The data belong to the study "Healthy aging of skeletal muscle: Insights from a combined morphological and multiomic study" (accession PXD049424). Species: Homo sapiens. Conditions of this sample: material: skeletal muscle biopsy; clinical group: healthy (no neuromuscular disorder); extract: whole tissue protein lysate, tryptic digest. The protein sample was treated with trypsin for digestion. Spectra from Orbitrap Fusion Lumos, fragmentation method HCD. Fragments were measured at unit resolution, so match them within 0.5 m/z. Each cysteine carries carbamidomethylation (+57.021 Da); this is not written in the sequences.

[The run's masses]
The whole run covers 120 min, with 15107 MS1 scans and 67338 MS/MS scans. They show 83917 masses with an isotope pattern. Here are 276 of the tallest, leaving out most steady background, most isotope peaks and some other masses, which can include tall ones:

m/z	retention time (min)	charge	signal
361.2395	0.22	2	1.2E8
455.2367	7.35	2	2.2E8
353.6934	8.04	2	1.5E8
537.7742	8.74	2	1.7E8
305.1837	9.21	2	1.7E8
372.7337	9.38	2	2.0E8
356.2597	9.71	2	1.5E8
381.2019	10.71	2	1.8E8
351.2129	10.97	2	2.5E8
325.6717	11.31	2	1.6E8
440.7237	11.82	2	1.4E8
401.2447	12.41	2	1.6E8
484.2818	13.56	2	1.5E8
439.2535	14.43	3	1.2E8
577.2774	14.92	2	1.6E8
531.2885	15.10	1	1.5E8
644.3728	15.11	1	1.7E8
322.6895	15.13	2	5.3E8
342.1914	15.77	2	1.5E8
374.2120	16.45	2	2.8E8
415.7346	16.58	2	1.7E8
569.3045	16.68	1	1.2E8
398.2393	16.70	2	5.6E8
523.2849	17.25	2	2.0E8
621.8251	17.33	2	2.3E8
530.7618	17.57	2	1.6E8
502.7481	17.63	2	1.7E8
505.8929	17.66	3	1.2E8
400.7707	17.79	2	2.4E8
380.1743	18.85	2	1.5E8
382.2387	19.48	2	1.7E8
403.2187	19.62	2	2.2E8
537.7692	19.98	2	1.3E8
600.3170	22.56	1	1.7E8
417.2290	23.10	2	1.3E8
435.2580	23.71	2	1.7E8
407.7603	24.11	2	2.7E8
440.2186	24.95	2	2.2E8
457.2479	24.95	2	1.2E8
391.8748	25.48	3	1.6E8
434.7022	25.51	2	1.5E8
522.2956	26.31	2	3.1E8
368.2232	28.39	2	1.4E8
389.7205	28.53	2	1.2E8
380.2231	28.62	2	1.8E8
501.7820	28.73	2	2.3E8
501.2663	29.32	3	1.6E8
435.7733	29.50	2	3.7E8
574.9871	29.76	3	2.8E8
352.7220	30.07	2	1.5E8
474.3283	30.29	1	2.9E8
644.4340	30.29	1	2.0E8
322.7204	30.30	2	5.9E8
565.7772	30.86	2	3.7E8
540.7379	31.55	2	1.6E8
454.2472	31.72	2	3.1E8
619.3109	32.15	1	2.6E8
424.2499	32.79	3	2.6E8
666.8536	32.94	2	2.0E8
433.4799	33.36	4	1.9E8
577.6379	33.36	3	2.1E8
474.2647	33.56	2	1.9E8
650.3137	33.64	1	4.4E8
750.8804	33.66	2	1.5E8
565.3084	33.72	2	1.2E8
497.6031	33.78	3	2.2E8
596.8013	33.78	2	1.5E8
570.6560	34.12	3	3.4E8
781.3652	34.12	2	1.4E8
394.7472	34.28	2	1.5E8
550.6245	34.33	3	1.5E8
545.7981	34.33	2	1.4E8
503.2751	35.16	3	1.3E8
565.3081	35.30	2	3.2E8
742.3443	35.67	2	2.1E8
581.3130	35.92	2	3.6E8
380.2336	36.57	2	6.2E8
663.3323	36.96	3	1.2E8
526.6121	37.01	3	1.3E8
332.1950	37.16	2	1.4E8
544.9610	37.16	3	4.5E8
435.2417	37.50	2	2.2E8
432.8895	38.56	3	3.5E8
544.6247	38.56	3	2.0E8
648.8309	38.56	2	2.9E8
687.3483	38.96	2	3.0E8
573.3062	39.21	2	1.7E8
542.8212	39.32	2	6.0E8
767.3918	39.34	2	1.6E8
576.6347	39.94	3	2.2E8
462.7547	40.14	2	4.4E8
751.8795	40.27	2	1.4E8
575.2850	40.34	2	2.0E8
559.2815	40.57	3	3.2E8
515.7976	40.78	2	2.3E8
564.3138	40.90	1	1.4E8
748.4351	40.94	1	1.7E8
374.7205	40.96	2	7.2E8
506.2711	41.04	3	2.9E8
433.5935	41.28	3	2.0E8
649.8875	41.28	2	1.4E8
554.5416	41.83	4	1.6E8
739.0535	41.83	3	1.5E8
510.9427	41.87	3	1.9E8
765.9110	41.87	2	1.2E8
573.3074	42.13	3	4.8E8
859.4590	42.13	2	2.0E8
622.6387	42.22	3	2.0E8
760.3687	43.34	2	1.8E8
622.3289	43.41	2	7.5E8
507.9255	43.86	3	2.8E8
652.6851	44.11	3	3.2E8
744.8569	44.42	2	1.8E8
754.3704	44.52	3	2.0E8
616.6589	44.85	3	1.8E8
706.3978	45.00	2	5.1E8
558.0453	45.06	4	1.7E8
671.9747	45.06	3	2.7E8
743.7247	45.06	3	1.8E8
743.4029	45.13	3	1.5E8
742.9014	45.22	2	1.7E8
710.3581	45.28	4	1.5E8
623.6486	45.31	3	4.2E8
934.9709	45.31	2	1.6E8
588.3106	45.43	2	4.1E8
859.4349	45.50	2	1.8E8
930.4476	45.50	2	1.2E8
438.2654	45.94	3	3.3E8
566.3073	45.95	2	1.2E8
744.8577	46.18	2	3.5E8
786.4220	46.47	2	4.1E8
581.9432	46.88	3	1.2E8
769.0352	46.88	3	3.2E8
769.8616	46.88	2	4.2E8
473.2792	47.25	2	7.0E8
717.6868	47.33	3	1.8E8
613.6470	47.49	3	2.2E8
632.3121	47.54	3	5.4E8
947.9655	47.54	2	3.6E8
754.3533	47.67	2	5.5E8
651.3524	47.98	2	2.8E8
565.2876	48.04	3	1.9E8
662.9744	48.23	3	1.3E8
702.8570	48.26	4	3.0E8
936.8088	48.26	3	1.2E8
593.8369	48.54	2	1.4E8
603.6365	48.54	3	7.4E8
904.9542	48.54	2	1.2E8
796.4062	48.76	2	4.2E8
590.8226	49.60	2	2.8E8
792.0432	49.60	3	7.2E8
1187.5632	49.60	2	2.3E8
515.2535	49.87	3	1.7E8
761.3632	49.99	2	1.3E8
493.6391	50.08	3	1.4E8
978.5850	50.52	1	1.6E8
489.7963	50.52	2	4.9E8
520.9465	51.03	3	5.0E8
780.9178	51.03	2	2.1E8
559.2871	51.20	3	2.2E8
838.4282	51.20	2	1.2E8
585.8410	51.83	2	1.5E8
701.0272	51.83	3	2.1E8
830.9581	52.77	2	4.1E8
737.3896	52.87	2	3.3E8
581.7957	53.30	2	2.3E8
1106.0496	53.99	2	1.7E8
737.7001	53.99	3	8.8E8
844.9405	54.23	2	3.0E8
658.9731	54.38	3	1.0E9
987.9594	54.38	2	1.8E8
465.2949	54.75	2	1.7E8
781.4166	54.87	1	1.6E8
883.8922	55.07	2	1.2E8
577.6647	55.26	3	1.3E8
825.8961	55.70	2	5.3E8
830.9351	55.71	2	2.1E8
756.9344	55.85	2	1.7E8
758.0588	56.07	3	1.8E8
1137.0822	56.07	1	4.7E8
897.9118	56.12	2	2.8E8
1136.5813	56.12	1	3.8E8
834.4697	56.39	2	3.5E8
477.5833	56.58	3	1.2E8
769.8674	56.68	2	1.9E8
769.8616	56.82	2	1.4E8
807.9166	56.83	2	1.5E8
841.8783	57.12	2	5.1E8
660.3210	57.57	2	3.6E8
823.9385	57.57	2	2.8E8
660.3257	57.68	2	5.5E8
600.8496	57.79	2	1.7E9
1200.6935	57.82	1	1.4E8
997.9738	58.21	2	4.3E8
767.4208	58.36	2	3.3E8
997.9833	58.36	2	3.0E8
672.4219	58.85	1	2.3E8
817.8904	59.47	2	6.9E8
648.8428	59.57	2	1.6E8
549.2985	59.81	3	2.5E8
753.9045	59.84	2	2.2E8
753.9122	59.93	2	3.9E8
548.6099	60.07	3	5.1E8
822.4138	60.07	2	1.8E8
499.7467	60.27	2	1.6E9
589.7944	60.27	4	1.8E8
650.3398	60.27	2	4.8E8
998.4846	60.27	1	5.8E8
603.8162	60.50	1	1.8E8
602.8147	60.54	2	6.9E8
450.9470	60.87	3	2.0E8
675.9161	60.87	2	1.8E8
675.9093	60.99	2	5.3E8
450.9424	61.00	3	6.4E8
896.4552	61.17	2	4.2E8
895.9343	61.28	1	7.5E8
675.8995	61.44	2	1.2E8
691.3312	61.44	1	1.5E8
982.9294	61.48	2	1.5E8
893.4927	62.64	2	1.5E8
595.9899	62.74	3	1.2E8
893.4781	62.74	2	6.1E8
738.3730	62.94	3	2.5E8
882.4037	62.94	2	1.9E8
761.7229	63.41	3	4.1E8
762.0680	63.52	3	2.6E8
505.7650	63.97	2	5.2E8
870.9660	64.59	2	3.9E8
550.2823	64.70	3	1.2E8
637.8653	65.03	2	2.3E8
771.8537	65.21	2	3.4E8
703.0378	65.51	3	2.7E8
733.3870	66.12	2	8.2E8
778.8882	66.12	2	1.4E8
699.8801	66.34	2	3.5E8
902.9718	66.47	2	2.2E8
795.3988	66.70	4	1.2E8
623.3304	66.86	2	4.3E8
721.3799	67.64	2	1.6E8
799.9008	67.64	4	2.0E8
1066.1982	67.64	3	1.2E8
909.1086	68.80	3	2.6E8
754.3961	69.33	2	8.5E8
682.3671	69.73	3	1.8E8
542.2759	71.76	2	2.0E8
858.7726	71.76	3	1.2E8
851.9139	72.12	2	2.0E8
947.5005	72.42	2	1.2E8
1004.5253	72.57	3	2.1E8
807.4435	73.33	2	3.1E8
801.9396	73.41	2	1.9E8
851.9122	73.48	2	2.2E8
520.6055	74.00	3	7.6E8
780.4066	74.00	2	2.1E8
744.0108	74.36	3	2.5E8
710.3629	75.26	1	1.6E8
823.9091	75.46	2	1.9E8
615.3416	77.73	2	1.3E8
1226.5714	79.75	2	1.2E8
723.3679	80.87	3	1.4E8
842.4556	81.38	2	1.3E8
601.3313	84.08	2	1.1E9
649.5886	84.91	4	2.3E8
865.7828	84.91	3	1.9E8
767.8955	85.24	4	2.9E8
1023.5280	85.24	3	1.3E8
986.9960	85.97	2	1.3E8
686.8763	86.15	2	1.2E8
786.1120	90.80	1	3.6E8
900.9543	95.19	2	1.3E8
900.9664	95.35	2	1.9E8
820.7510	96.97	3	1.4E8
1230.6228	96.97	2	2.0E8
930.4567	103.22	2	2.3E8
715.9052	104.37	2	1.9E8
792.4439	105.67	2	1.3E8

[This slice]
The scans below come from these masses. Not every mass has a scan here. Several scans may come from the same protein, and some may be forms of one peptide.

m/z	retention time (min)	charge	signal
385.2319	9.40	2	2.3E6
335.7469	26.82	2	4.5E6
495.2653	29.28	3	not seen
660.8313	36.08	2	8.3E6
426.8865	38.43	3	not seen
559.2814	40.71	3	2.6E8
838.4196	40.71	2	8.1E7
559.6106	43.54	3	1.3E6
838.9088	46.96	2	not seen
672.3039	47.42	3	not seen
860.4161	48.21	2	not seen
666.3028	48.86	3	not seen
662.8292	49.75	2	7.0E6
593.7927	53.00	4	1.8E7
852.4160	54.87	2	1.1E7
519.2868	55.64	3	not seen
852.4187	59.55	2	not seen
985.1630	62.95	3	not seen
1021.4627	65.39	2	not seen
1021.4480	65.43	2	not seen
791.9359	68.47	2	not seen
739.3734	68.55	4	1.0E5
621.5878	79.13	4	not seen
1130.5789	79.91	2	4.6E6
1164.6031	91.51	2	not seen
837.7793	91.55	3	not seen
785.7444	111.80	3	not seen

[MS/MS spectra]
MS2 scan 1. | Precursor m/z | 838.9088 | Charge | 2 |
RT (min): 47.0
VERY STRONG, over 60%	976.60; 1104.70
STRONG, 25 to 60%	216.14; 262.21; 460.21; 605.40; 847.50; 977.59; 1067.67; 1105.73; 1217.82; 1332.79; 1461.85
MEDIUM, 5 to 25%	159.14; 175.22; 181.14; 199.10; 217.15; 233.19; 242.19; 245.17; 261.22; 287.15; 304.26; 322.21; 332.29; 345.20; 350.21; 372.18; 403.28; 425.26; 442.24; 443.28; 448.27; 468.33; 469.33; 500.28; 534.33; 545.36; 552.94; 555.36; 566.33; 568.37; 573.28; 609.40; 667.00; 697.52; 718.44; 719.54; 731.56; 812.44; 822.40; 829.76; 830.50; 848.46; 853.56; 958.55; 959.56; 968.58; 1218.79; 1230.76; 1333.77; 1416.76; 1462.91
Annotation: y1 +R (175.22); y2 +E (304.26); y3 +V (403.28); y4 +M (534.33); y5 +A (605.40); y6 +L (718.44); y7 +Q(+0.98) (847.50); y8 +E (976.60); y9 +K (1104.70); y9 2+ (552.94); y10 +L (1217.82); y10 2+ (609.40); y11 +D (1332.79); y11 2+ (667.00); y12 +E (1461.85); y12 2+ (731.56); b2 +SQ (216.14); b3 +E (345.20); b4 +D (460.21); b5 +L (573.28); y2-NH3 (287.15); y8-H2O (958.55); b2-NH3 (199.10); b4-H2O (442.24); b4-NH3 (443.28); b5-H2O (555.36); b7-H2O (812.44); a5 (545.36); y6 13C (719.54); y7 13C (848.46); y8 13C (977.59); y9 13C (1105.73); y10 13C (1218.79); y11 13C (1333.77); y12 13C (1462.91)
Best hit: SQEDLKEQ(+0.98)LAMVER 0.98
Protein: Myosin-1 (MYH1, P12882) (or a close relative)

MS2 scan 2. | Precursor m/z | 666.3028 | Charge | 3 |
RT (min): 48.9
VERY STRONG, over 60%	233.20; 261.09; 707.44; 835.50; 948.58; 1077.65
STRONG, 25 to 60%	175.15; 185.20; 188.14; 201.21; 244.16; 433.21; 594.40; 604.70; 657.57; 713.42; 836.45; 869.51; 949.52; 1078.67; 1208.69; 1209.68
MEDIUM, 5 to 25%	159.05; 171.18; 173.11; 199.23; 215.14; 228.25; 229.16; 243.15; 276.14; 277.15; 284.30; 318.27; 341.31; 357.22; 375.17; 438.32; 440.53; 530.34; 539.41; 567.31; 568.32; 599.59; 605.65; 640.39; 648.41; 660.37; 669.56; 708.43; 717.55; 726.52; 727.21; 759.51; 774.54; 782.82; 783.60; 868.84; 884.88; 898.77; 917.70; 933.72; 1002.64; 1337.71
Annotation: y1 +R (175.15); y5 (594.40); y6 +L (707.44); y7 +Q (835.50); y8 +I (948.58); y9 +E (1077.65); y9 2+ (539.41); y10 +M (1208.69); y11 +E (1337.71); y11 2+ (669.56); y12 2+ +N (726.52); y13 2+ +L (782.82); y15 2+ +GD (868.84); y16 2+ +E (933.72); b2 +ME (261.09); b3 +G (318.27); b4 +D (433.21); b6 +LN (660.37); b13 2+ (759.51); y9-H2O 2+ (530.34); y12-H2O 2+ (717.55); b2-H2O (243.15); a2 (233.20); y6 13C (708.43); y7 13C (836.45); y8 13C (949.52); y9 13C (1078.67); y10 13C (1209.68)
Best hit: MEGDLNEMEIQLNHAN(-17.03)R 0.35; or MEGDLNEMEIQLN(-17.03)HANR 0.35
The fragments leave the site open.
Protein: Myosin-1 (MYH1, P12882) (or a close relative), if the peptide is right

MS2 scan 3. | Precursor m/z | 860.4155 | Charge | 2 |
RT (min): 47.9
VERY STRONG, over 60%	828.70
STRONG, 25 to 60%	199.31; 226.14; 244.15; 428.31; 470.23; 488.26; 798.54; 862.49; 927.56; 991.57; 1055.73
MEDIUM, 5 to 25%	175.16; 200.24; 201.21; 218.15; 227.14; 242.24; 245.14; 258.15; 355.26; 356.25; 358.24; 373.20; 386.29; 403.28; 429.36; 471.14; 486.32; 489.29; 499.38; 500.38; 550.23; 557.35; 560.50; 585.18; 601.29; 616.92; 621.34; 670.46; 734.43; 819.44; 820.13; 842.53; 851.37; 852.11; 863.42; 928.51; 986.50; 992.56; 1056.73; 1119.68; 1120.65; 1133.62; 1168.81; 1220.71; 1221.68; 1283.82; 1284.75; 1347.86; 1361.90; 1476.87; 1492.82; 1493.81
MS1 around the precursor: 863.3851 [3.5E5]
Annotation: y1 +R (175.16); y3 +VE (403.28); y4 +M(+15.99) (550.23); y5 +A (621.34); y6 +L (734.43); y7 +Q (862.49); y8 +E (991.57); y9 +K (1119.68); y9 2+ (560.50); y10 2+ +L (616.92); y11 +D (1347.86); y12 +E (1476.87); b2 +(+27.99)-SQ (244.15); b3 +E (373.20); b4 +D (488.26); b5 +L (601.29); b8 +KEQ (986.50); y3-NH3 (386.29); b2-H2O (226.14); b3-H2O (355.26); b4-H2O (470.23); precursor-H2O 2+ (851.37); b4 13C (489.29); y7 13C (863.42); y8 13C (992.56); y9 13C (1120.65)
Best hit: (+27.99)-SQEDLKEQLAM(+15.99)VER 0.60; or S(+27.99)QEDLKEQLAM(+15.99)VER 0.25
The fragments leave the site open.
Protein: Myosin-1 (MYH1, P12882) (or a close relative), if the peptide is right

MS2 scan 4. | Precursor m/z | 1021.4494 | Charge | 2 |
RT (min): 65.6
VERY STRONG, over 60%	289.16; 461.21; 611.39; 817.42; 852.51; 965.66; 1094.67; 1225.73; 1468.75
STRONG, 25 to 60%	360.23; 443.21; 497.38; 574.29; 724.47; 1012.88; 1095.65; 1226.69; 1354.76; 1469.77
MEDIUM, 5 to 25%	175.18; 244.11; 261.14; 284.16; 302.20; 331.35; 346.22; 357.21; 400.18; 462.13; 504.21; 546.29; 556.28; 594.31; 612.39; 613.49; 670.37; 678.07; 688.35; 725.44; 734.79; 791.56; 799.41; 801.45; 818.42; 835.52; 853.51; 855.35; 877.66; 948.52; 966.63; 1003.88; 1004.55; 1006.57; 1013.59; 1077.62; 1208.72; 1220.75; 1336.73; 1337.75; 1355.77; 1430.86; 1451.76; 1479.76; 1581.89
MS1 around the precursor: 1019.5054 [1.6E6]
Annotation: y1 +R (175.18); y3 +AN (360.23); y4 +H (497.38); y5 +N (611.39); y6 +L (724.47); y7 +Q (852.51); y8 +I (965.66); y9 +E (1094.67); y10 +M (1225.73); y11 +E (1354.76); y11 2+ (678.07); y12 +N (1468.75); y13 +L (1581.89); y13 2+ (791.56); b3 +(+27.99)-MEG (346.22); b4 +D (461.21); b5 +L (574.29); b6 +N (688.35); b7 +E (817.42); b8 +M (948.52); y5-NH3 (594.31); y7-NH3 (835.52); y10-NH3 (1208.72); y11-H2O (1336.73); y12-NH3 (1451.76); b4-H2O (443.21); b5-H2O (556.28); b6-H2O (670.37); b7-H2O (799.41); a2 (261.14); a5 (546.29); b2 or y2 (289.16); y9-NH3 or b9 (1077.62); precursor-H2O 2+ (1012.88); b4 13C (462.13); y5 13C (612.39); y6 13C (725.44); b7 13C (818.42); y7 13C (853.51); y8 13C (966.63); y9 13C (1095.65); y10 13C (1226.69); y11 13C (1355.77); y12 13C (1469.77)
Best hit: (+27.99)-MEGDLNEMEIQLNHANR 0.60
Protein: Myosin-1 (MYH1, P12882) (or a close relative), if the peptide is right

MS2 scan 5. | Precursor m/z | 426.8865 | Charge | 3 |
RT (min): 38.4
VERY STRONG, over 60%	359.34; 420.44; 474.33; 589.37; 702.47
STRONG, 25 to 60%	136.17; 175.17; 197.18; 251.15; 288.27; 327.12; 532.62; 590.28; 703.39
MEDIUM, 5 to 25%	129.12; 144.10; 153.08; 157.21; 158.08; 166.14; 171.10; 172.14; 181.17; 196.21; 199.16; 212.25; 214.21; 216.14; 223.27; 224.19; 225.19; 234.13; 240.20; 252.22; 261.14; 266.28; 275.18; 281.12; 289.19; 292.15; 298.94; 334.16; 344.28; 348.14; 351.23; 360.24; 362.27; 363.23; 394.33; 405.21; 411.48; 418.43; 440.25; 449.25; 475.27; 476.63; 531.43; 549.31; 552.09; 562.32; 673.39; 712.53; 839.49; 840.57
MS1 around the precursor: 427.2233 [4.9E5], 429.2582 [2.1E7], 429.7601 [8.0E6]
Annotation: y1 +R (175.17); y2 +L (288.27); y3 +A (359.34); y4 +D (474.33); y5 +D (589.37); y6 +L (702.47); y7 +H (839.49); y7 2+ (420.44); b2 +D(-18.01)T (199.16); b3 +Q (327.12); b4 +I (440.25); y1-H2O (157.21); b2-H2O (181.17); b6-NH3 (673.39); a2 (171.10); y3 13C (360.24); y4 13C (475.27); y5 13C (590.28); y6 13C (703.39); y7 13C (840.57)
Best hit: D(-18.01)TQIHLDDALR 0.25; or D(-18.01)TQLHLDDALR 0.25; or D(-18.01)TQLHLDDAIR 0.25; or DT(-18.01)QIHLDDALR 0.15
Protein: Myosin-1 (MYH1, P12882) (or a close relative)

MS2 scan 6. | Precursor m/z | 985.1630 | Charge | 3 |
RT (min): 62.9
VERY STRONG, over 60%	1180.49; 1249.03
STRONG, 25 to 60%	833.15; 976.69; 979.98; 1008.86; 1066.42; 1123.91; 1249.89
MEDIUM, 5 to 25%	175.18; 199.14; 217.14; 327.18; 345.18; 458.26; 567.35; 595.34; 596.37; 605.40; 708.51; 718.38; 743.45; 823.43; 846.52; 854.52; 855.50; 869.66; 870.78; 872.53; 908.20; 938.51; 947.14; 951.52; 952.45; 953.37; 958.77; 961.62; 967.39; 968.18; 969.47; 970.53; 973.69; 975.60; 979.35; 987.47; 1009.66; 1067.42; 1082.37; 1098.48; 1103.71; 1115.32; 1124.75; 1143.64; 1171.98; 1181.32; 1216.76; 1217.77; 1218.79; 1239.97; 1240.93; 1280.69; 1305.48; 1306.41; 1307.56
Annotation: y1 +R (175.18); y5 (605.40); y6 +L (718.38); y7 +Q (846.52); y8 +E (975.60); y9 +K (1103.71); y10 +L (1216.76); y17 2+ (1008.86); y18 2+ +D (1066.42); y19 2+ +D (1123.91); y20 2+ +L (1180.49); y21 2+ +H (1249.03); y21 3+ (833.15); y22 2+ +I (1305.48); y22 3+ (870.78); y24 3+ +TQ (947.14); b2 +DT (217.14); b3 +Q (345.18); b4 +I (458.26); b5 +H (595.34); b6 +L (708.51); b7 +D (823.43); b8 +D (938.51); b15 2+ (869.66); b2-H2O (199.14); b3-H2O (327.18); a5 (567.35); precursor-H2O 3+ (979.35); y10 13C (1217.77)
Best hit: DTQIHLDDALRSQEDLKEQLAMVER 0.50; or DTQLHLDDALRSQEDLKEQLAMVER 0.50
The sequence fits with Ile and with Leu.
Protein: Myosin-1 (MYH1, P12882) (or a close relative)

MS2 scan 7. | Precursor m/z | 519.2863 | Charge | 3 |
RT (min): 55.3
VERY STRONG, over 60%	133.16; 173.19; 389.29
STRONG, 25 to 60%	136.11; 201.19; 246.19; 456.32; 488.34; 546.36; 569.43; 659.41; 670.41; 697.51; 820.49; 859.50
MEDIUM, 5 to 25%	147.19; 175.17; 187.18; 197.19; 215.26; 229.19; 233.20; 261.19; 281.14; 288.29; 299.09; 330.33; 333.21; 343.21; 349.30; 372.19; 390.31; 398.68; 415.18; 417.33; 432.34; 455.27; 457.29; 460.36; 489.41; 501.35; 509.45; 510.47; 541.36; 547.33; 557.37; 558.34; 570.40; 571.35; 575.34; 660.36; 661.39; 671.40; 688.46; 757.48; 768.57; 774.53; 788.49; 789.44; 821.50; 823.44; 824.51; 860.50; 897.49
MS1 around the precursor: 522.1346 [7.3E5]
Annotation: y1 +R (175.17); y2 +L (288.29); y3 +E (417.33); y4 +E (546.36); y5 +I (659.41); y6 +E (788.49); y7 +A (859.50); b3 +RAN(+0.98) (343.21); b4 +L (456.32); b5 +L (569.43); b6 +Q (697.51); b6 2+ (349.30); b7 +A (768.57); b8 +E (897.49); a5 (541.36); b4 13C (457.29); y4 13C (547.33); y5 13C (660.36); y6 13C (789.44); y7 13C (860.50)
Best hit: RAN(+0.98)LLQAEIEELR 0.85
Protein: Myosin-1 (MYH1, P12882) (or a close relative)

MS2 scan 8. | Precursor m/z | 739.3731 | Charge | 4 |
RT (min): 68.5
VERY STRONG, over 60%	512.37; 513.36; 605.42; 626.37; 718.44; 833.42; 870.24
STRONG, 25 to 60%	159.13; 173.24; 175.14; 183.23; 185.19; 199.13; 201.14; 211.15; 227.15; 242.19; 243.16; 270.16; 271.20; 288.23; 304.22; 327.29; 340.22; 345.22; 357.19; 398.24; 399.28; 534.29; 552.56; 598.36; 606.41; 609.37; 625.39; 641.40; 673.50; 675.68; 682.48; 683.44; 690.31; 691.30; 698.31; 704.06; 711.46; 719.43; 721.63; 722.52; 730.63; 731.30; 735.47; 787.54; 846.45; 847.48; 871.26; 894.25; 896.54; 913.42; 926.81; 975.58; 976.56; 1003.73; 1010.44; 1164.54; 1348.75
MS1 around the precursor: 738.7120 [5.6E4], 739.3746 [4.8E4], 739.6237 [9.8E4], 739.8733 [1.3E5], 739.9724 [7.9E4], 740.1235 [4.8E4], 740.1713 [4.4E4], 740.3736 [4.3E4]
Annotation: y1 +R (175.14); y2 +E (304.22); y4 +MV (534.29); y5 +A (605.42); y6 +L (718.44); y7 +Q (846.45); y8 +E (975.58); y9 2+ +K (552.56); y12 2+ +EDL (731.30); y23 3+ (913.42); b3 +DTQ (345.22); b2-H2O (199.13); y5 13C (606.41); y6 13C (719.43)
Best hit: DTQIHLDDALRSQEDLKEQLAMVER isolated at M+1 0.55; or DTQIHLDDALRSQEDLKEQ(+0.98)LAMVER 0.20
Protein: Myosin-1 (MYH1, P12882) (or a close relative), if the peptide is right

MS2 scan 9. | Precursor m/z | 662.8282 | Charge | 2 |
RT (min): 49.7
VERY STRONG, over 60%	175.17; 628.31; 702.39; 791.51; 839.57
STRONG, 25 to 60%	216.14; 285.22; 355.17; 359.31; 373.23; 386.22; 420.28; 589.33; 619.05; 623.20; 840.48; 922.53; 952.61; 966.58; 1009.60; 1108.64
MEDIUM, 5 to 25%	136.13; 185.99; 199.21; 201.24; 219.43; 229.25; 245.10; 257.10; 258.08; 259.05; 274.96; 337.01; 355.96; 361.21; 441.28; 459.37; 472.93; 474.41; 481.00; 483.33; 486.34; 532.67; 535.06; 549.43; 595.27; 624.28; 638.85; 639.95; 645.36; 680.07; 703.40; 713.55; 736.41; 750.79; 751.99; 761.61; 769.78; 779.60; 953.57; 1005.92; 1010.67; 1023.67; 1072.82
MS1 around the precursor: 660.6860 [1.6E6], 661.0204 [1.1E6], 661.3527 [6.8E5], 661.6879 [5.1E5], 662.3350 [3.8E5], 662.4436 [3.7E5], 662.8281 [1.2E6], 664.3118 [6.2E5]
Annotation: y1 +R (175.17); y3 +AL (359.31); y4 +D (474.41); y5 +D (589.33); y6 +L (702.39); y7 +H (839.57); y7 2+ (420.28); y8 +I (952.61); b2 +(+27.99)-DT (245.10); b3 +Q (373.23); b4 +I (486.34); b5 +H (623.20); b6 +L (736.41); b8 +DD (966.58); b3-H2O (355.17); y6 13C (703.40); y7 13C (840.48); y8 13C (953.57)
Best hit: (+27.99)-DTQIHLDDALR 0.25; or (+27.99)-DTQLHLDDALR 0.25; or (+27.99)-DTQLHLDDAIR 0.25; or DT(+27.99)QIHLDDALR 0.05
Protein: Myosin-1 (MYH1, P12882) (or a close relative), if the peptide is right

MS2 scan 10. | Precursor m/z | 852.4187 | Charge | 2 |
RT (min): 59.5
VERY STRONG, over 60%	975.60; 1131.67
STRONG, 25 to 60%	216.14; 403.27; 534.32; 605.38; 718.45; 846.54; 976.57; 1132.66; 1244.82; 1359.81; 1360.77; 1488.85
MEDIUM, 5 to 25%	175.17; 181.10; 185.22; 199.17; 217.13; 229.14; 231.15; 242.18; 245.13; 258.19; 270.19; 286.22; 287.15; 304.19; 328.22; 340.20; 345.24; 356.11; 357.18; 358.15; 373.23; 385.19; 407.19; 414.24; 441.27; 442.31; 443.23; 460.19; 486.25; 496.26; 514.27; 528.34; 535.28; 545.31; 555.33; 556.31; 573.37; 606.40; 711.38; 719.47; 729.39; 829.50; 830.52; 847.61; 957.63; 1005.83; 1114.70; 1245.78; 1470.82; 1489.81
Against scan 1, the neutral mass is about 27.02 Da heavier. Recurring here: that scan's b4, b5, y1, y2, y3, y4, y5 and y6. Moved by the same mass: that scan's y9 to 1131.67, y10 to 1244.82, y11 to 1359.81, y12 to 1488.85.
Annotation: y1 +R (175.17); y2 +E (304.19); y3 +V (403.27); y4 +M (534.32); y5 +A (605.38); y6 +L (718.45); y7 +Q (846.54); y8 +E (975.60); y9 +K(+27.99) (1131.67); y10 +L (1244.82); y11 +D (1359.81); y12 +E (1488.85); b2 +SQ (216.14); b3 +E (345.24); b4 +D (460.19); b5 +L (573.37); b6 +K(+27.99) (729.39); y2-H2O (286.22); y2-NH3 (287.15); y3-H2O (385.19); y7-NH3 (829.50); y8-H2O (957.63); y9-NH3 (1114.70); y12-H2O (1470.82); b2-NH3 (199.17); b3-NH3 (328.22); b4-H2O (442.31); b4-NH3 (443.23); b5-H2O (555.33); b6-H2O (711.38); a5 (545.31); y4 13C (535.28); y5 13C (606.40); y6 13C (719.47); y7 13C (847.61); y8 13C (976.57); y9 13C (1132.66); y10 13C (1245.78); y11 13C (1360.77); y12 13C (1489.81)
Best hit: SQEDLK(+27.99)EQLAMVER 0.90
Protein: Myosin-1 (MYH1, P12882) (or a close relative)

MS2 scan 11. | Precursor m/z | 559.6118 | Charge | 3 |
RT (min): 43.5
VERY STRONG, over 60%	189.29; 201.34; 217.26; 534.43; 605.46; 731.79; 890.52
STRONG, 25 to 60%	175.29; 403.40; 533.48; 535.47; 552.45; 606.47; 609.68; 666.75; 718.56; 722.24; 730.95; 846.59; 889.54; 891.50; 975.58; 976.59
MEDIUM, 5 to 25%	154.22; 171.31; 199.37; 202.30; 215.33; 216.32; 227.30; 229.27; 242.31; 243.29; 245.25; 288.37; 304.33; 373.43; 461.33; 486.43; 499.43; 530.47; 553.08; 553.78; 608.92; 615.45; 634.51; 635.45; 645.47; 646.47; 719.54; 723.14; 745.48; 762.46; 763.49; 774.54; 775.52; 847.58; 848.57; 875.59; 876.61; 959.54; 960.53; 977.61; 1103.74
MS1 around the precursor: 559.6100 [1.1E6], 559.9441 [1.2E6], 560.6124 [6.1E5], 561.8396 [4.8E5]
The same neutral mass as scan 1, in a different charge state, but 3 min earlier. A modification may sit on another residue here, which would move the fragments between the two sites. Recurring here: that scan's y2, y3, y4, y5, y6, y9 2+, y10 2+ and y11 2+.
Annotation: y1 +R (175.29); y2 +E (304.33); y3 +V (403.40); y4 +M (534.43); y5 +A (605.46); y6 +L (718.56); y7 +Q (846.59); y8 +E (975.58); y9 +K (1103.74); y9 2+ (552.45); y10 2+ +L (608.92); y11 2+ +D (666.75); y12 2+ +E (730.95); b2 +SQ(+0.98) (217.26); b4 +ED (461.33); b8 (959.54); a2 (189.29); precursor-H2O 3+ (553.78); y4 13C (535.47); y5 13C (606.47); y6 13C (719.54); y7 13C (847.58); b8 13C (960.53); y8 13C (976.59)
Best hit: SQ(+0.98)EDLKEQLAMVER 0.90
Protein: Myosin-1 (MYH1, P12882) (or a close relative)

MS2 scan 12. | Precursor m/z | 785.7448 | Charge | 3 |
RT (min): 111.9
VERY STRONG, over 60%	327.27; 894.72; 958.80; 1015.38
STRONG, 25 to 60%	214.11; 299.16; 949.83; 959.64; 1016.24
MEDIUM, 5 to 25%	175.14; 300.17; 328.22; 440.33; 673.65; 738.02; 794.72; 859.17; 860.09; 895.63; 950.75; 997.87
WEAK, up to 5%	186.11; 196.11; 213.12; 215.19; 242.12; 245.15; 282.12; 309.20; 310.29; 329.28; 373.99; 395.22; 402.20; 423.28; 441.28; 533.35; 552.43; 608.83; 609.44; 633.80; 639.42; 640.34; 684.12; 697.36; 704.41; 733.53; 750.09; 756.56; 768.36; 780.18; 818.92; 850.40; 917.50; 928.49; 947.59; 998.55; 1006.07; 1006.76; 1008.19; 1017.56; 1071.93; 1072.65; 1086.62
Annotation: y1 +R (175.14); y4 +QTE (533.35); y8 (947.59); y10 2+ +LR (608.83); y11 2+ +E (673.65); y12 2+ +E (738.02); y13 2+ +I (794.72); y14 2+ +E (859.17); y15 2+ +A (894.72); y16 2+ +Q (958.80); y17 2+ +L (1015.38); b2 +(+27.99)-AN (214.11); b3 +L (327.27); b4 +L (440.33); b6 +QA (639.42); b7 +E (768.36); y9-NH3 (1086.62); b2-H2O (196.11); b3-H2O (309.20); b4-NH3 (423.28); a2 (186.11); a3 (299.16); y16-H2O 2+ or y16-NH3 2+ (949.83); b4 13C (441.28)
Best hit: (+27.99)-ANLLQAEIEELRATLEQTER 0.85
Protein: Myosin-1 (MYH1, P12882) (or a close relative)

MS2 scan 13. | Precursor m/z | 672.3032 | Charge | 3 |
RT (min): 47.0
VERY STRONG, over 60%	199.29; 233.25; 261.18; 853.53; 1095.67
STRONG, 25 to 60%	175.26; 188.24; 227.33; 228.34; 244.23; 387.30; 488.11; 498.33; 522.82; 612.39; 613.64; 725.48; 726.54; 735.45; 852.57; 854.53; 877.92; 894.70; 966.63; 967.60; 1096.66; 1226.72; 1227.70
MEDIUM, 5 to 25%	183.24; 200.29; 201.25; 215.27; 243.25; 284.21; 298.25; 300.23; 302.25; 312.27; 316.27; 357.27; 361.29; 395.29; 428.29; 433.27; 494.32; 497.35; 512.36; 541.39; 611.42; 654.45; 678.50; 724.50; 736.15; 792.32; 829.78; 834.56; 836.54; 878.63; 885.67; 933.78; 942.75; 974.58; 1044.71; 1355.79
Annotation: y1 +R (175.26); y3 +AN(+0.98) (361.29); y4 +H (498.33); y5 +N (612.39); y6 +L (725.48); y7 +Q (853.53); y8 +I (966.63); y9 +E (1095.67); y10 +M (1226.72); y11 +E (1355.79); y11 2+ (678.50); y12 2+ +N (735.45); y13 2+ +L (792.32); y15 2+ +GD (877.92); y16 2+ +E (942.75); b2 +ME (261.18); b4 +GD (433.27); b7 2+ +LNE (395.29); y7-NH3 (836.54); b2-H2O (243.25); b3-H2O (300.23); a2 (233.25); y6 13C (726.54); y7 13C (854.53); y8 13C (967.60); y9 13C (1096.66); y10 13C (1227.70)
Best hit: MEGDLNEMEIQLNHAN(+0.98)R 0.90; or MEGDLNEMEIQLN(+0.98)HANR 0.05
The fragments leave the site open.
Protein: Myosin-1 (MYH1, P12882) (or a close relative)

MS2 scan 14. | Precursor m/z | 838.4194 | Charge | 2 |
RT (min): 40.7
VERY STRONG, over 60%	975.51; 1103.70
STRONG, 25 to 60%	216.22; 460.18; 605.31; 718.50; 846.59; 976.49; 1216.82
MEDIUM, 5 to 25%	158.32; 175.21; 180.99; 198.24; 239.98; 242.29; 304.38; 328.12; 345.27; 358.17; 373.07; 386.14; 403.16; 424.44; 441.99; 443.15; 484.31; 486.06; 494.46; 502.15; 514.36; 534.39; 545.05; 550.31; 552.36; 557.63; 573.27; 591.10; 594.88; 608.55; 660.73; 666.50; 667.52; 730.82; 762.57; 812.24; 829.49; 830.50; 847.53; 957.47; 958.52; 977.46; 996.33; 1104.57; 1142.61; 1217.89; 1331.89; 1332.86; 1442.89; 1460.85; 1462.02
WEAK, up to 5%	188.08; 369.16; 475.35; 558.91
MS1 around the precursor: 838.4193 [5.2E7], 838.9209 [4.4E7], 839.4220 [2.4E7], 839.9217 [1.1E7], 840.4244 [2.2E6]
Relative to scan 1, this peptide measures about 0.98 Da lighter. Recurring here: that scan's b3, b4, b5, y1, y2, y4, y5 and y6.
Annotation: y1 +R (175.21); y2 +E (304.38); y4 +MV (534.39); y5 +A (605.31); y6 +L (718.50); y7 +Q (846.59); y8 +E (975.51); y9 +K (1103.70); y9 2+ (552.36); y10 +L (1216.82); y11 +D (1331.89); y11 2+ (666.50); y12 +E (1460.85); b2 +SQ (216.22); b3 +E (345.27); b4 +D (460.18); b5 +L (573.27); b8 +KEQ (958.52); b10 +LA (1142.61); y1-NH3 (158.32); y12-H2O (1442.89); b2-H2O (198.24); b3-NH3 (328.12); b4-NH3 (443.15); a2 (188.08); y7 13C (847.53); y8 13C (976.49); y9 13C (1104.57); y10 13C (1217.89); y11 13C (1332.86); y12 13C (1462.02)
Best hit: SQEDLKEQLAMVER 0.99
Protein: Myosin-1 (MYH1, P12882) (or a close relative)

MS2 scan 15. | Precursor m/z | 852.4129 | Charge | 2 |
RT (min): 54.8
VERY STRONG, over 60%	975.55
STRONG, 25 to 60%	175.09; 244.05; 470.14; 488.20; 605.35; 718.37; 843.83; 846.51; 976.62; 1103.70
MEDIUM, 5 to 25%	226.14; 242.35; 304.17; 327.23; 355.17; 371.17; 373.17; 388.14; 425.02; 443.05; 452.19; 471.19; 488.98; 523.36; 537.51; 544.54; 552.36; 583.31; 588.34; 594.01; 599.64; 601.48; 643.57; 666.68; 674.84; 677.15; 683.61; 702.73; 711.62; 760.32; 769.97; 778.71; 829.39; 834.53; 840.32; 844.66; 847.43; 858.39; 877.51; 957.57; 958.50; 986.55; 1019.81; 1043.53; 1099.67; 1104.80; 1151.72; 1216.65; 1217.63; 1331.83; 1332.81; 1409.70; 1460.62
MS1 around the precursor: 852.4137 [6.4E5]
Same precursor as scan 10, but 5 min earlier. A modification may sit on another residue here, which would move the fragments between the two sites. Recurring here: scan 10's y1, y2, y5, y6, y7 and y8.
Annotation: y1 +R (175.09); y2 +E (304.17); y5 +AMV (605.35); y6 +L (718.37); y7 +Q (846.51); y8 +E (975.55); y9 +K (1103.70); y9 2+ (552.36); y10 +L (1216.65); y11 +D (1331.83); y11 2+ (666.68); b2 +(+27.99)-SQ (244.05); b3 +E (373.17); b4 +D (488.20); b7 +LKE (858.39); b8 +Q (986.55); b9 +L (1099.67); y5-NH3 (588.34); y7-NH3 (829.39); y8-H2O (957.57); b2-H2O (226.14); b3-H2O (355.17); b4-H2O (470.14); b5-H2O (583.31); b7-H2O (840.32); precursor-H2O 2+ (843.83); y7 13C (847.43); y8 13C (976.62); y9 13C (1104.80); y11 13C (1332.81)
Best hit: (+27.99)-SQEDLKEQLAMVER 0.70; or S(+27.99)QEDLKEQLAMVER 0.15
The fragments leave the site open.
Protein: Myosin-1 (MYH1, P12882) (or a close relative)

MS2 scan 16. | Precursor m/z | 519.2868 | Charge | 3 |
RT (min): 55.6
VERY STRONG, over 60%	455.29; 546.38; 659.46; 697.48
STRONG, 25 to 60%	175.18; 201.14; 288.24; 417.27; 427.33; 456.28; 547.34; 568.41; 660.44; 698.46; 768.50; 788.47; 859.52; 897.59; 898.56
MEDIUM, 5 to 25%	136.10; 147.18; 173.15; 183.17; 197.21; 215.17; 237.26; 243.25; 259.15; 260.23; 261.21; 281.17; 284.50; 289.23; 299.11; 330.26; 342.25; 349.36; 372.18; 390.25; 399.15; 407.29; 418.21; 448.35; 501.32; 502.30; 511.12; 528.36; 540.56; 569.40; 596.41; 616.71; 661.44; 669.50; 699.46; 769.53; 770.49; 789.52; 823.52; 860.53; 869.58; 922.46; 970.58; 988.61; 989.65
The same precursor as scan 7 and at about the same time. A modification may sit on another residue here, which would move the fragments between the two sites. The peaks in common include that scan's b8, y1, y2, y3, y4, y5, y6 and y7.
Annotation: y1 +R (175.18); y2 +L (288.24); y3 +E (417.27); y4 +E (546.38); y5 +I (659.46); y5 2+ (330.26); y6 +E (788.47); y7 +A (859.52); y8 +Q(+0.98) (988.61); b3 +RAN (342.25); b4 +L (455.29); b5 +L (568.41); b6 +Q(+0.98) (697.48); b6 2+ (349.36); b7 +A (768.50); b8 +E (897.59); y4-H2O (528.36); a4 (427.33); y3 13C (418.21); b4 13C (456.28); y4 13C (547.34); b5 13C (569.40); y5 13C (660.44); b6 13C (698.46); b7 13C (769.53); y6 13C (789.52); y7 13C (860.53); b8 13C (898.56); y8 13C (989.65)
Best hit: RANLLQ(+0.98)AEIEELR 0.98
Protein: Myosin-1 (MYH1, P12882) (or a close relative)

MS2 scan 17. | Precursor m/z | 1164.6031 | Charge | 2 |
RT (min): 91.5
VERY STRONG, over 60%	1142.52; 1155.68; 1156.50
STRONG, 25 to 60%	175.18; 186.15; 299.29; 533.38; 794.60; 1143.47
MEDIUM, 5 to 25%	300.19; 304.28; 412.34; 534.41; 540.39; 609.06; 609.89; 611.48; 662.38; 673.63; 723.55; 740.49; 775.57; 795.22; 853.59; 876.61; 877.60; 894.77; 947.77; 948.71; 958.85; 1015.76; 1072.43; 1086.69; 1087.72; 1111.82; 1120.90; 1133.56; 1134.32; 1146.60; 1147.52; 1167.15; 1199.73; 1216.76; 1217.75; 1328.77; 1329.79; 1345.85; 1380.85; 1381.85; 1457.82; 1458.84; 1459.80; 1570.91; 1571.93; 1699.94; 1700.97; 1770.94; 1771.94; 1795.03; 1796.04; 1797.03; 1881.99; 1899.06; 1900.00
Annotation: y1 +R (175.18); y2 +E (304.28); y4 +QT (533.38); y5 +E (662.38); y6 +L (775.57); y7 +T (876.61); y10 +LRA (1216.76); y10 2+ (609.06); y11 +E (1345.85); y11 2+ (673.63); y13 2+ +IE (794.60); y15 2+ +AE (894.77); y16 2+ +Q (958.85); b2 +AN (186.15); b3 +L (299.29); b4 +L (412.34); b5 +Q (540.39); b6 +A (611.48); b7 +E (740.49); b8 +I (853.59); b10 +EE (1111.82); b12 +LR (1380.85); b16 (1795.03); y9-NH3 (1086.69); y10-NH3 (1199.73); y11-NH3 (1328.77); y12-NH3 (1457.82); y13-NH3 (1570.91); y14-NH3 (1699.94); y15-NH3 (1770.94); y16-NH3 (1899.06); b7-NH3 (723.55); y4 13C (534.41); y7 13C (877.60); y9-NH3 13C (1087.72); y10 13C (1217.75); y11-NH3 13C (1329.79); b12 13C (1381.85); y12-NH3 13C (1458.84); y13-NH3 13C (1571.93); y14-NH3 13C (1700.97); y15-NH3 13C (1771.94); b16 13C (1796.04); y16-NH3 13C (1900.00)
Best hit: ANLLQAEIEELRATLEQTER isolated at M+1 0.50
Protein: Myosin-1 (MYH1, P12882) (or a close relative), if the peptide is right

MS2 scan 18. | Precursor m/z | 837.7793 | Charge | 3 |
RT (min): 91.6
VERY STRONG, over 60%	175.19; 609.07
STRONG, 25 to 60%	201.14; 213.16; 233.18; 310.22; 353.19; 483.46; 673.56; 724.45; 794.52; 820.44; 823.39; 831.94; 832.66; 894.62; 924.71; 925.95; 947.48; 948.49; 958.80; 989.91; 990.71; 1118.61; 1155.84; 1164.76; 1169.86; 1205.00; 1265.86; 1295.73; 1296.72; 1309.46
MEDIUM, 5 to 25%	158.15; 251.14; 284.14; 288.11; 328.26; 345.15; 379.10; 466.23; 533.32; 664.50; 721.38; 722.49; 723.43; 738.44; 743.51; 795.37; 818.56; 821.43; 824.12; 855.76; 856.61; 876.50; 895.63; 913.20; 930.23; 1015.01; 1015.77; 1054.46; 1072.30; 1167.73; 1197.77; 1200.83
Compared with scan 12, the neutral mass is about 156.10 Da heavier. The peaks in common include scan 12's y4, y8, y10 2+, y11 2+, y13 2+, y15 2+, y16 2+ and y17 2+. Shifted by that mass: that scan's b3 to 483.46 (b4 here).
Annotation: y1 +R (175.19); y4 +QTE (533.32); y7 +TLE (876.50); y8 +A (947.48); y10 2+ +LR (609.07); y11 2+ +E (673.56); y13 2+ +IE (794.52); y15 2+ +AE (894.62); y16 2+ +Q (958.80); y17 2+ +L (1015.01); b4 (483.46); b6 +LQ (724.45); b11 (1295.73); b14 2+ +LRA (818.56); b17 2+ +TLE (989.91); b18 2+ +Q (1054.46); y1-NH3 (158.15); y11-H2O 2+ (664.50); b3-NH3 (353.19); b4-NH3 (466.23); precursor-H2O 3+ (831.94)
Best hit: (+27.99)-RANLLQAEIEELRATLEQTER 0.60
Protein: Myosin-1 (MYH1, P12882) (or a close relative), if the peptide is right

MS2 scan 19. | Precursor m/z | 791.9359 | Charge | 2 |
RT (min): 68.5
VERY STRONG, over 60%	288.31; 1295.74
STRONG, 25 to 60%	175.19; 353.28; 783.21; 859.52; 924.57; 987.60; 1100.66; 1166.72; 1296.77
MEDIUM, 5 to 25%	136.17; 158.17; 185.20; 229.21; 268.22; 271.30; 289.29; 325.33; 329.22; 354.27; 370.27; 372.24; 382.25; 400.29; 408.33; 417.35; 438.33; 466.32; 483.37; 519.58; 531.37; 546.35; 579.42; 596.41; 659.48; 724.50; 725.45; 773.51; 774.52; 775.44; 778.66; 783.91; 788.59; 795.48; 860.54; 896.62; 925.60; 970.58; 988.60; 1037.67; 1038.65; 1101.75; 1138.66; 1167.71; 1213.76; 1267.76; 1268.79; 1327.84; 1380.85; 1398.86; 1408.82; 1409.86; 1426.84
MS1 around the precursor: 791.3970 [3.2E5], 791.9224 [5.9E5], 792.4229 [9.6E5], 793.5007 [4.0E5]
Relative to scan 16, this peptide measures about 27.02 Da heavier. The peaks in common include that scan's y1, y2, y3, y4, y5, y6 and y7. Moved by the same mass: that scan's b6 to 724.50, b7 to 795.48, b8 to 924.57.
Annotation: y1 +R (175.19); y2 +L (288.31); y3 +E (417.35); y4 +E (546.35); y5 +I (659.48); y6 +E (788.59); y7 +A (859.52); y8 +Q (987.60); y9 +L (1100.66); y10 +L (1213.76); y11 +N (1327.84); y12 +A (1398.86); b1 +(+27.99)-R (185.20); b3 +AN (370.27); b4 +L (483.37); b5 +L (596.41); b6 +Q (724.50); b7 +A (795.48); b8 +E (924.57); b9 +I (1037.67); b10 +E (1166.72); b11 +E (1295.74); b12 +L (1408.82); y1-NH3 (158.17); y2-NH3 (271.30); y3-NH3 (400.29); y8-NH3 (970.58); b3-NH3 (353.28); b4-NH3 (466.32); b5-NH3 (579.42); a8 (896.62); a10 (1138.66); a11 (1267.76); y12-H2O or a12 (1380.85); precursor-H2O 2+ (783.21); b3-NH3 13C (354.27); b6 13C (725.45); y7 13C (860.54); b8 13C (925.60); y8 13C (988.60); b9 13C (1038.65); y9 13C (1101.75); b10 13C (1167.71); b11 13C (1296.77); b12 13C (1409.86)
Best hit: (+27.99)-RANLLQAEIEELR 0.85
Protein: Myosin-1 (MYH1, P12882) (or a close relative)

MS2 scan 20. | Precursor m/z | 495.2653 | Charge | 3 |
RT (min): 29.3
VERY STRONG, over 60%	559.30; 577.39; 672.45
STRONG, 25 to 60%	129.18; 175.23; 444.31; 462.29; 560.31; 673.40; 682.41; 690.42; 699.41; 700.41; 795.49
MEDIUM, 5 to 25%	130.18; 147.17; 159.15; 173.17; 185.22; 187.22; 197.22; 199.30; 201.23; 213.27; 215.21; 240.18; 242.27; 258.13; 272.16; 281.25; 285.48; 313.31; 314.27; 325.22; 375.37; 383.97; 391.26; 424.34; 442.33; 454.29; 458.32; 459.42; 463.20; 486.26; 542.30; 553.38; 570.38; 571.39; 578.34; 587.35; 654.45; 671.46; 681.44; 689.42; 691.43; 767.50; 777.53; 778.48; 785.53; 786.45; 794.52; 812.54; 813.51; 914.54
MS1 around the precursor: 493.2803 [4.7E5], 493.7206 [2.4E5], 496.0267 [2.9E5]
Annotation: no ion series assigned
Best hit: unknown

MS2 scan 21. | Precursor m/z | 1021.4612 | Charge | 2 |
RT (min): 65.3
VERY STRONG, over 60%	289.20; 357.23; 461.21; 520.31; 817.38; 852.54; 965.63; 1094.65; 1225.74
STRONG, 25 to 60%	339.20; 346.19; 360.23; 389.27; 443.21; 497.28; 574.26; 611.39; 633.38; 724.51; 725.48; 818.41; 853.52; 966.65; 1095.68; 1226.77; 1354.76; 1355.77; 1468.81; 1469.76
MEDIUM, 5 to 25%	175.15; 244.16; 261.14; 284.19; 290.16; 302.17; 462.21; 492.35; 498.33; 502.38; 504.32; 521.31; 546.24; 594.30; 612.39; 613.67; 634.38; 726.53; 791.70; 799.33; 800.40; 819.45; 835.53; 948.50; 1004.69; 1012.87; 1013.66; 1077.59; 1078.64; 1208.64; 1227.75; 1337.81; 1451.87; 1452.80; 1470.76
Annotation: y1 +R (175.15); y3 +AN (360.23); y4 +H (497.28); y5 +N (611.39); y6 +L (724.51); y7 +Q (852.54); y8 +I (965.63); y9 +E (1094.65); y10 +M (1225.74); y10 2+ (613.67); y11 +E (1354.76); y12 +N (1468.81); y13 2+ +L (791.70); b3 +(+27.99)-MEG (346.19); b4 +D (461.21); b5 +L (574.26); b7 +NE (817.38); b8 +M (948.50); y5-NH3 (594.30); y7-NH3 (835.53); y10-NH3 (1208.64); b4-H2O (443.21); b7-H2O (799.33); a2 (261.14); a5 (546.24); y2 or b2 (289.20); y9-NH3 or b9 (1077.59); precursor-H2O 2+ (1012.87); b4 13C (462.21); y4 13C (498.33); y5 13C (612.39); y6 13C (725.48); b7 13C (818.41); y7 13C (853.52); y8 13C (966.65); y9 13C (1095.68); y10 13C (1226.77); y11 13C (1355.77); y12 13C (1469.76)
Best hit: (+27.99)-MEGDLNEMEIQLNHANR 0.40
Protein: Myosin-1 (MYH1, P12882) (or a close relative), if the peptide is right

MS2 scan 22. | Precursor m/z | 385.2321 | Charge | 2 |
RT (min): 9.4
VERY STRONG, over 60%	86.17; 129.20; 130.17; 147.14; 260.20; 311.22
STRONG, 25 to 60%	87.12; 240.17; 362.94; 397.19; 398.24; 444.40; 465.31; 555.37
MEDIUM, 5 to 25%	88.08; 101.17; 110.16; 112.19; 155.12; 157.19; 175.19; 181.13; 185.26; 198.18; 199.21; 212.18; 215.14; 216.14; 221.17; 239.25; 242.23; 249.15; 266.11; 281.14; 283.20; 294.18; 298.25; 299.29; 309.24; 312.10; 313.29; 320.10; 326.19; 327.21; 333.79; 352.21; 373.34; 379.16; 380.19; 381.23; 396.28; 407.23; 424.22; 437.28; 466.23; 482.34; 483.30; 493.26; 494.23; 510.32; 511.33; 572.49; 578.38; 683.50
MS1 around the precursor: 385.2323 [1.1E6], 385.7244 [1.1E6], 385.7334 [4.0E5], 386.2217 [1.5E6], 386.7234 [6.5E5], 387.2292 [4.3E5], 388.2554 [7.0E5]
Annotation: y1 +K (147.14); y2 +L (260.20); y3 +I (373.34); y4 +A (444.40); y5 +Q (572.49); b2 +NT(-18.01) (198.18); b3 +Q (326.19); b4 +A (397.19); b5 +I (510.32); y1-H2O (129.20); y2-H2O (242.23); y5-NH3 (555.37); b2-NH3 (181.13); b3-NH3 (309.24); b4-H2O (379.16); b4-NH3 (380.19); b5-NH3 (493.26); a3 (298.25); a5 (482.34); L/I immonium (86.17)
Best hit: NT(-18.01)QAILK 0.90
Protein: Myosin-1 (MYH1, P12882)

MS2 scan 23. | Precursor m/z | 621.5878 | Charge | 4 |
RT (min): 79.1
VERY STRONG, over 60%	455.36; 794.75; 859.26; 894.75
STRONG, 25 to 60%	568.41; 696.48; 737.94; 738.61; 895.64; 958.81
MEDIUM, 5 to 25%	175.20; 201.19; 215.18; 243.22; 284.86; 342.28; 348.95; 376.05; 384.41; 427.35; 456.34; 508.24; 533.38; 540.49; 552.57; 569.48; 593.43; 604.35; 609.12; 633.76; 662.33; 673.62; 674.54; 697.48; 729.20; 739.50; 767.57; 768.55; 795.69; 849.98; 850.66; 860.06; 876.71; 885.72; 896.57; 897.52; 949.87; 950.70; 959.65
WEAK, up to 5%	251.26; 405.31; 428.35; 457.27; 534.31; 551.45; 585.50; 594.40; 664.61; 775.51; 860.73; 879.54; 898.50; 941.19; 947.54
Against scan 12, the neutral mass is about 128.11 Da heavier. The peaks in common include that scan's y8, y10 2+, y11 2+, y12 2+, y13 2+, y14 2+, y15 2+ and y16 2+. Moved by the same mass: that scan's b2 to 342.28 (b3 here), b3 to 455.36 (b4 here), b4 to 568.41 (b5 here), b6 to 767.57 (b7 here).
Annotation: y1 +R (175.20); y3 +TE (405.31); y4 +Q (533.38); y5 +E (662.33); y6 +L (775.51); y8 +AT (947.54); y10 2+ +LR (609.12); y11 2+ +E (673.62); y12 2+ +E (737.94); y13 2+ +I (794.75); y14 2+ +E (859.26); y15 2+ +A (894.75); y16 2+ +Q (958.81); b3 +RAN (342.28); b4 +L (455.36); b5 +L (568.41); b5 2+ (284.86); b6 +Q (696.48); b6 2+ (348.95); b7 +A (767.57); b7 2+ (384.41); y14-H2O 2+ (849.98); b5-NH3 (551.45); b8-NH3 (879.54); a4 (427.35); b4 13C (456.34); y4 13C (534.31); b5 13C (569.48); b6 13C (697.48); b7 13C (768.55)
Best hit: RANLLQAEIEELRATLEQTER 0.99
Protein: Myosin-1 (MYH1, P12882) (or a close relative)

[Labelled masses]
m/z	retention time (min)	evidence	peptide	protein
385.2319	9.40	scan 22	NT(-18.01)QAILK	MYH1
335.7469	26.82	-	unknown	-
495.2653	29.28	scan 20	unknown	-
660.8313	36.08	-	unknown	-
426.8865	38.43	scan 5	D(-18.01)TQIHLDDALR (site uncertain)	MYH1 (or a close relative)
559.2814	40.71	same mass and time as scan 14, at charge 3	SQEDLKEQLAMVER	MYH1 (or a close relative)
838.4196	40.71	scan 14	SQEDLKEQLAMVER	MYH1 (or a close relative)
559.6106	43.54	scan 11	SQ(+0.98)EDLKEQLAMVER	MYH1 (or a close relative)
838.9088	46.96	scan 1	SQEDLKEQ(+0.98)LAMVER	MYH1 (or a close relative)
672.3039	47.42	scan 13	MEGDLNEMEIQLNHAN(+0.98)R (site uncertain)	MYH1 (or a close relative)
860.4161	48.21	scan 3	(+27.99)-SQEDLKEQLAM(+15.99)VER (uncertain)	MYH1 (or a close relative), if the peptide is right
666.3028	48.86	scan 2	MEGDLNEMEIQLNHAN(-17.03)R (only a guess)	MYH1 (or a close relative), if the peptide is right
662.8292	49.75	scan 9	(+27.99)-DTQIHLDDALR (only a guess)	MYH1 (or a close relative), if the peptide is right
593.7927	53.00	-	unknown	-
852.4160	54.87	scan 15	(+27.99)-SQEDLKEQLAMVER (site uncertain)	MYH1 (or a close relative)
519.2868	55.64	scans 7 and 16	RANLLQ(+0.98)AEIEELR	MYH1 (or a close relative)
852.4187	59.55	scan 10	SQEDLK(+27.99)EQLAMVER	MYH1 (or a close relative)
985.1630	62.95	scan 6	DTQIHLDDALRSQEDLKEQLAMVER (I or L uncertain)	MYH1 (or a close relative)
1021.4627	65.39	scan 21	(+27.99)-MEGDLNEMEIQLNHANR (only a guess)	MYH1 (or a close relative), if the peptide is right
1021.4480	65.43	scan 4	(+27.99)-MEGDLNEMEIQLNHANR (uncertain)	MYH1 (or a close relative), if the peptide is right
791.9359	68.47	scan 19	(+27.99)-RANLLQAEIEELR	MYH1 (or a close relative)
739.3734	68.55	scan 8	DTQIHLDDALRSQEDLKEQLAMVER isolated at M+1 (uncertain)	MYH1 (or a close relative), if the peptide is right
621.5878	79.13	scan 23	RANLLQAEIEELRATLEQTER	MYH1 (or a close relative)
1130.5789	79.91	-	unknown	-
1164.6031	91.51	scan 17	ANLLQAEIEELRATLEQTER isolated at M+1 (only a guess)	MYH1 (or a close relative), if the peptide is right
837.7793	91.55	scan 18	(+27.99)-RANLLQAEIEELRATLEQTER (uncertain)	MYH1 (or a close relative), if the peptide is right
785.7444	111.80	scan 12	(+27.99)-ANLLQAEIEELRATLEQTER	MYH1 (or a close relative)

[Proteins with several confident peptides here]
- Scans 1, 5, 6, 7, 10, 11, 12, 13, 14, 15, 16, 19, 22 and 23: 8 peptides of Myosin-1 (MYH1, P12882). These scans cover residues 1622-1638 and 1649-1701 of its 1939 residues. 7 of the peptides could also come from a close relative. Scans 2, 3, 4, 8, 9, 17, 18 and 21 may belong here too.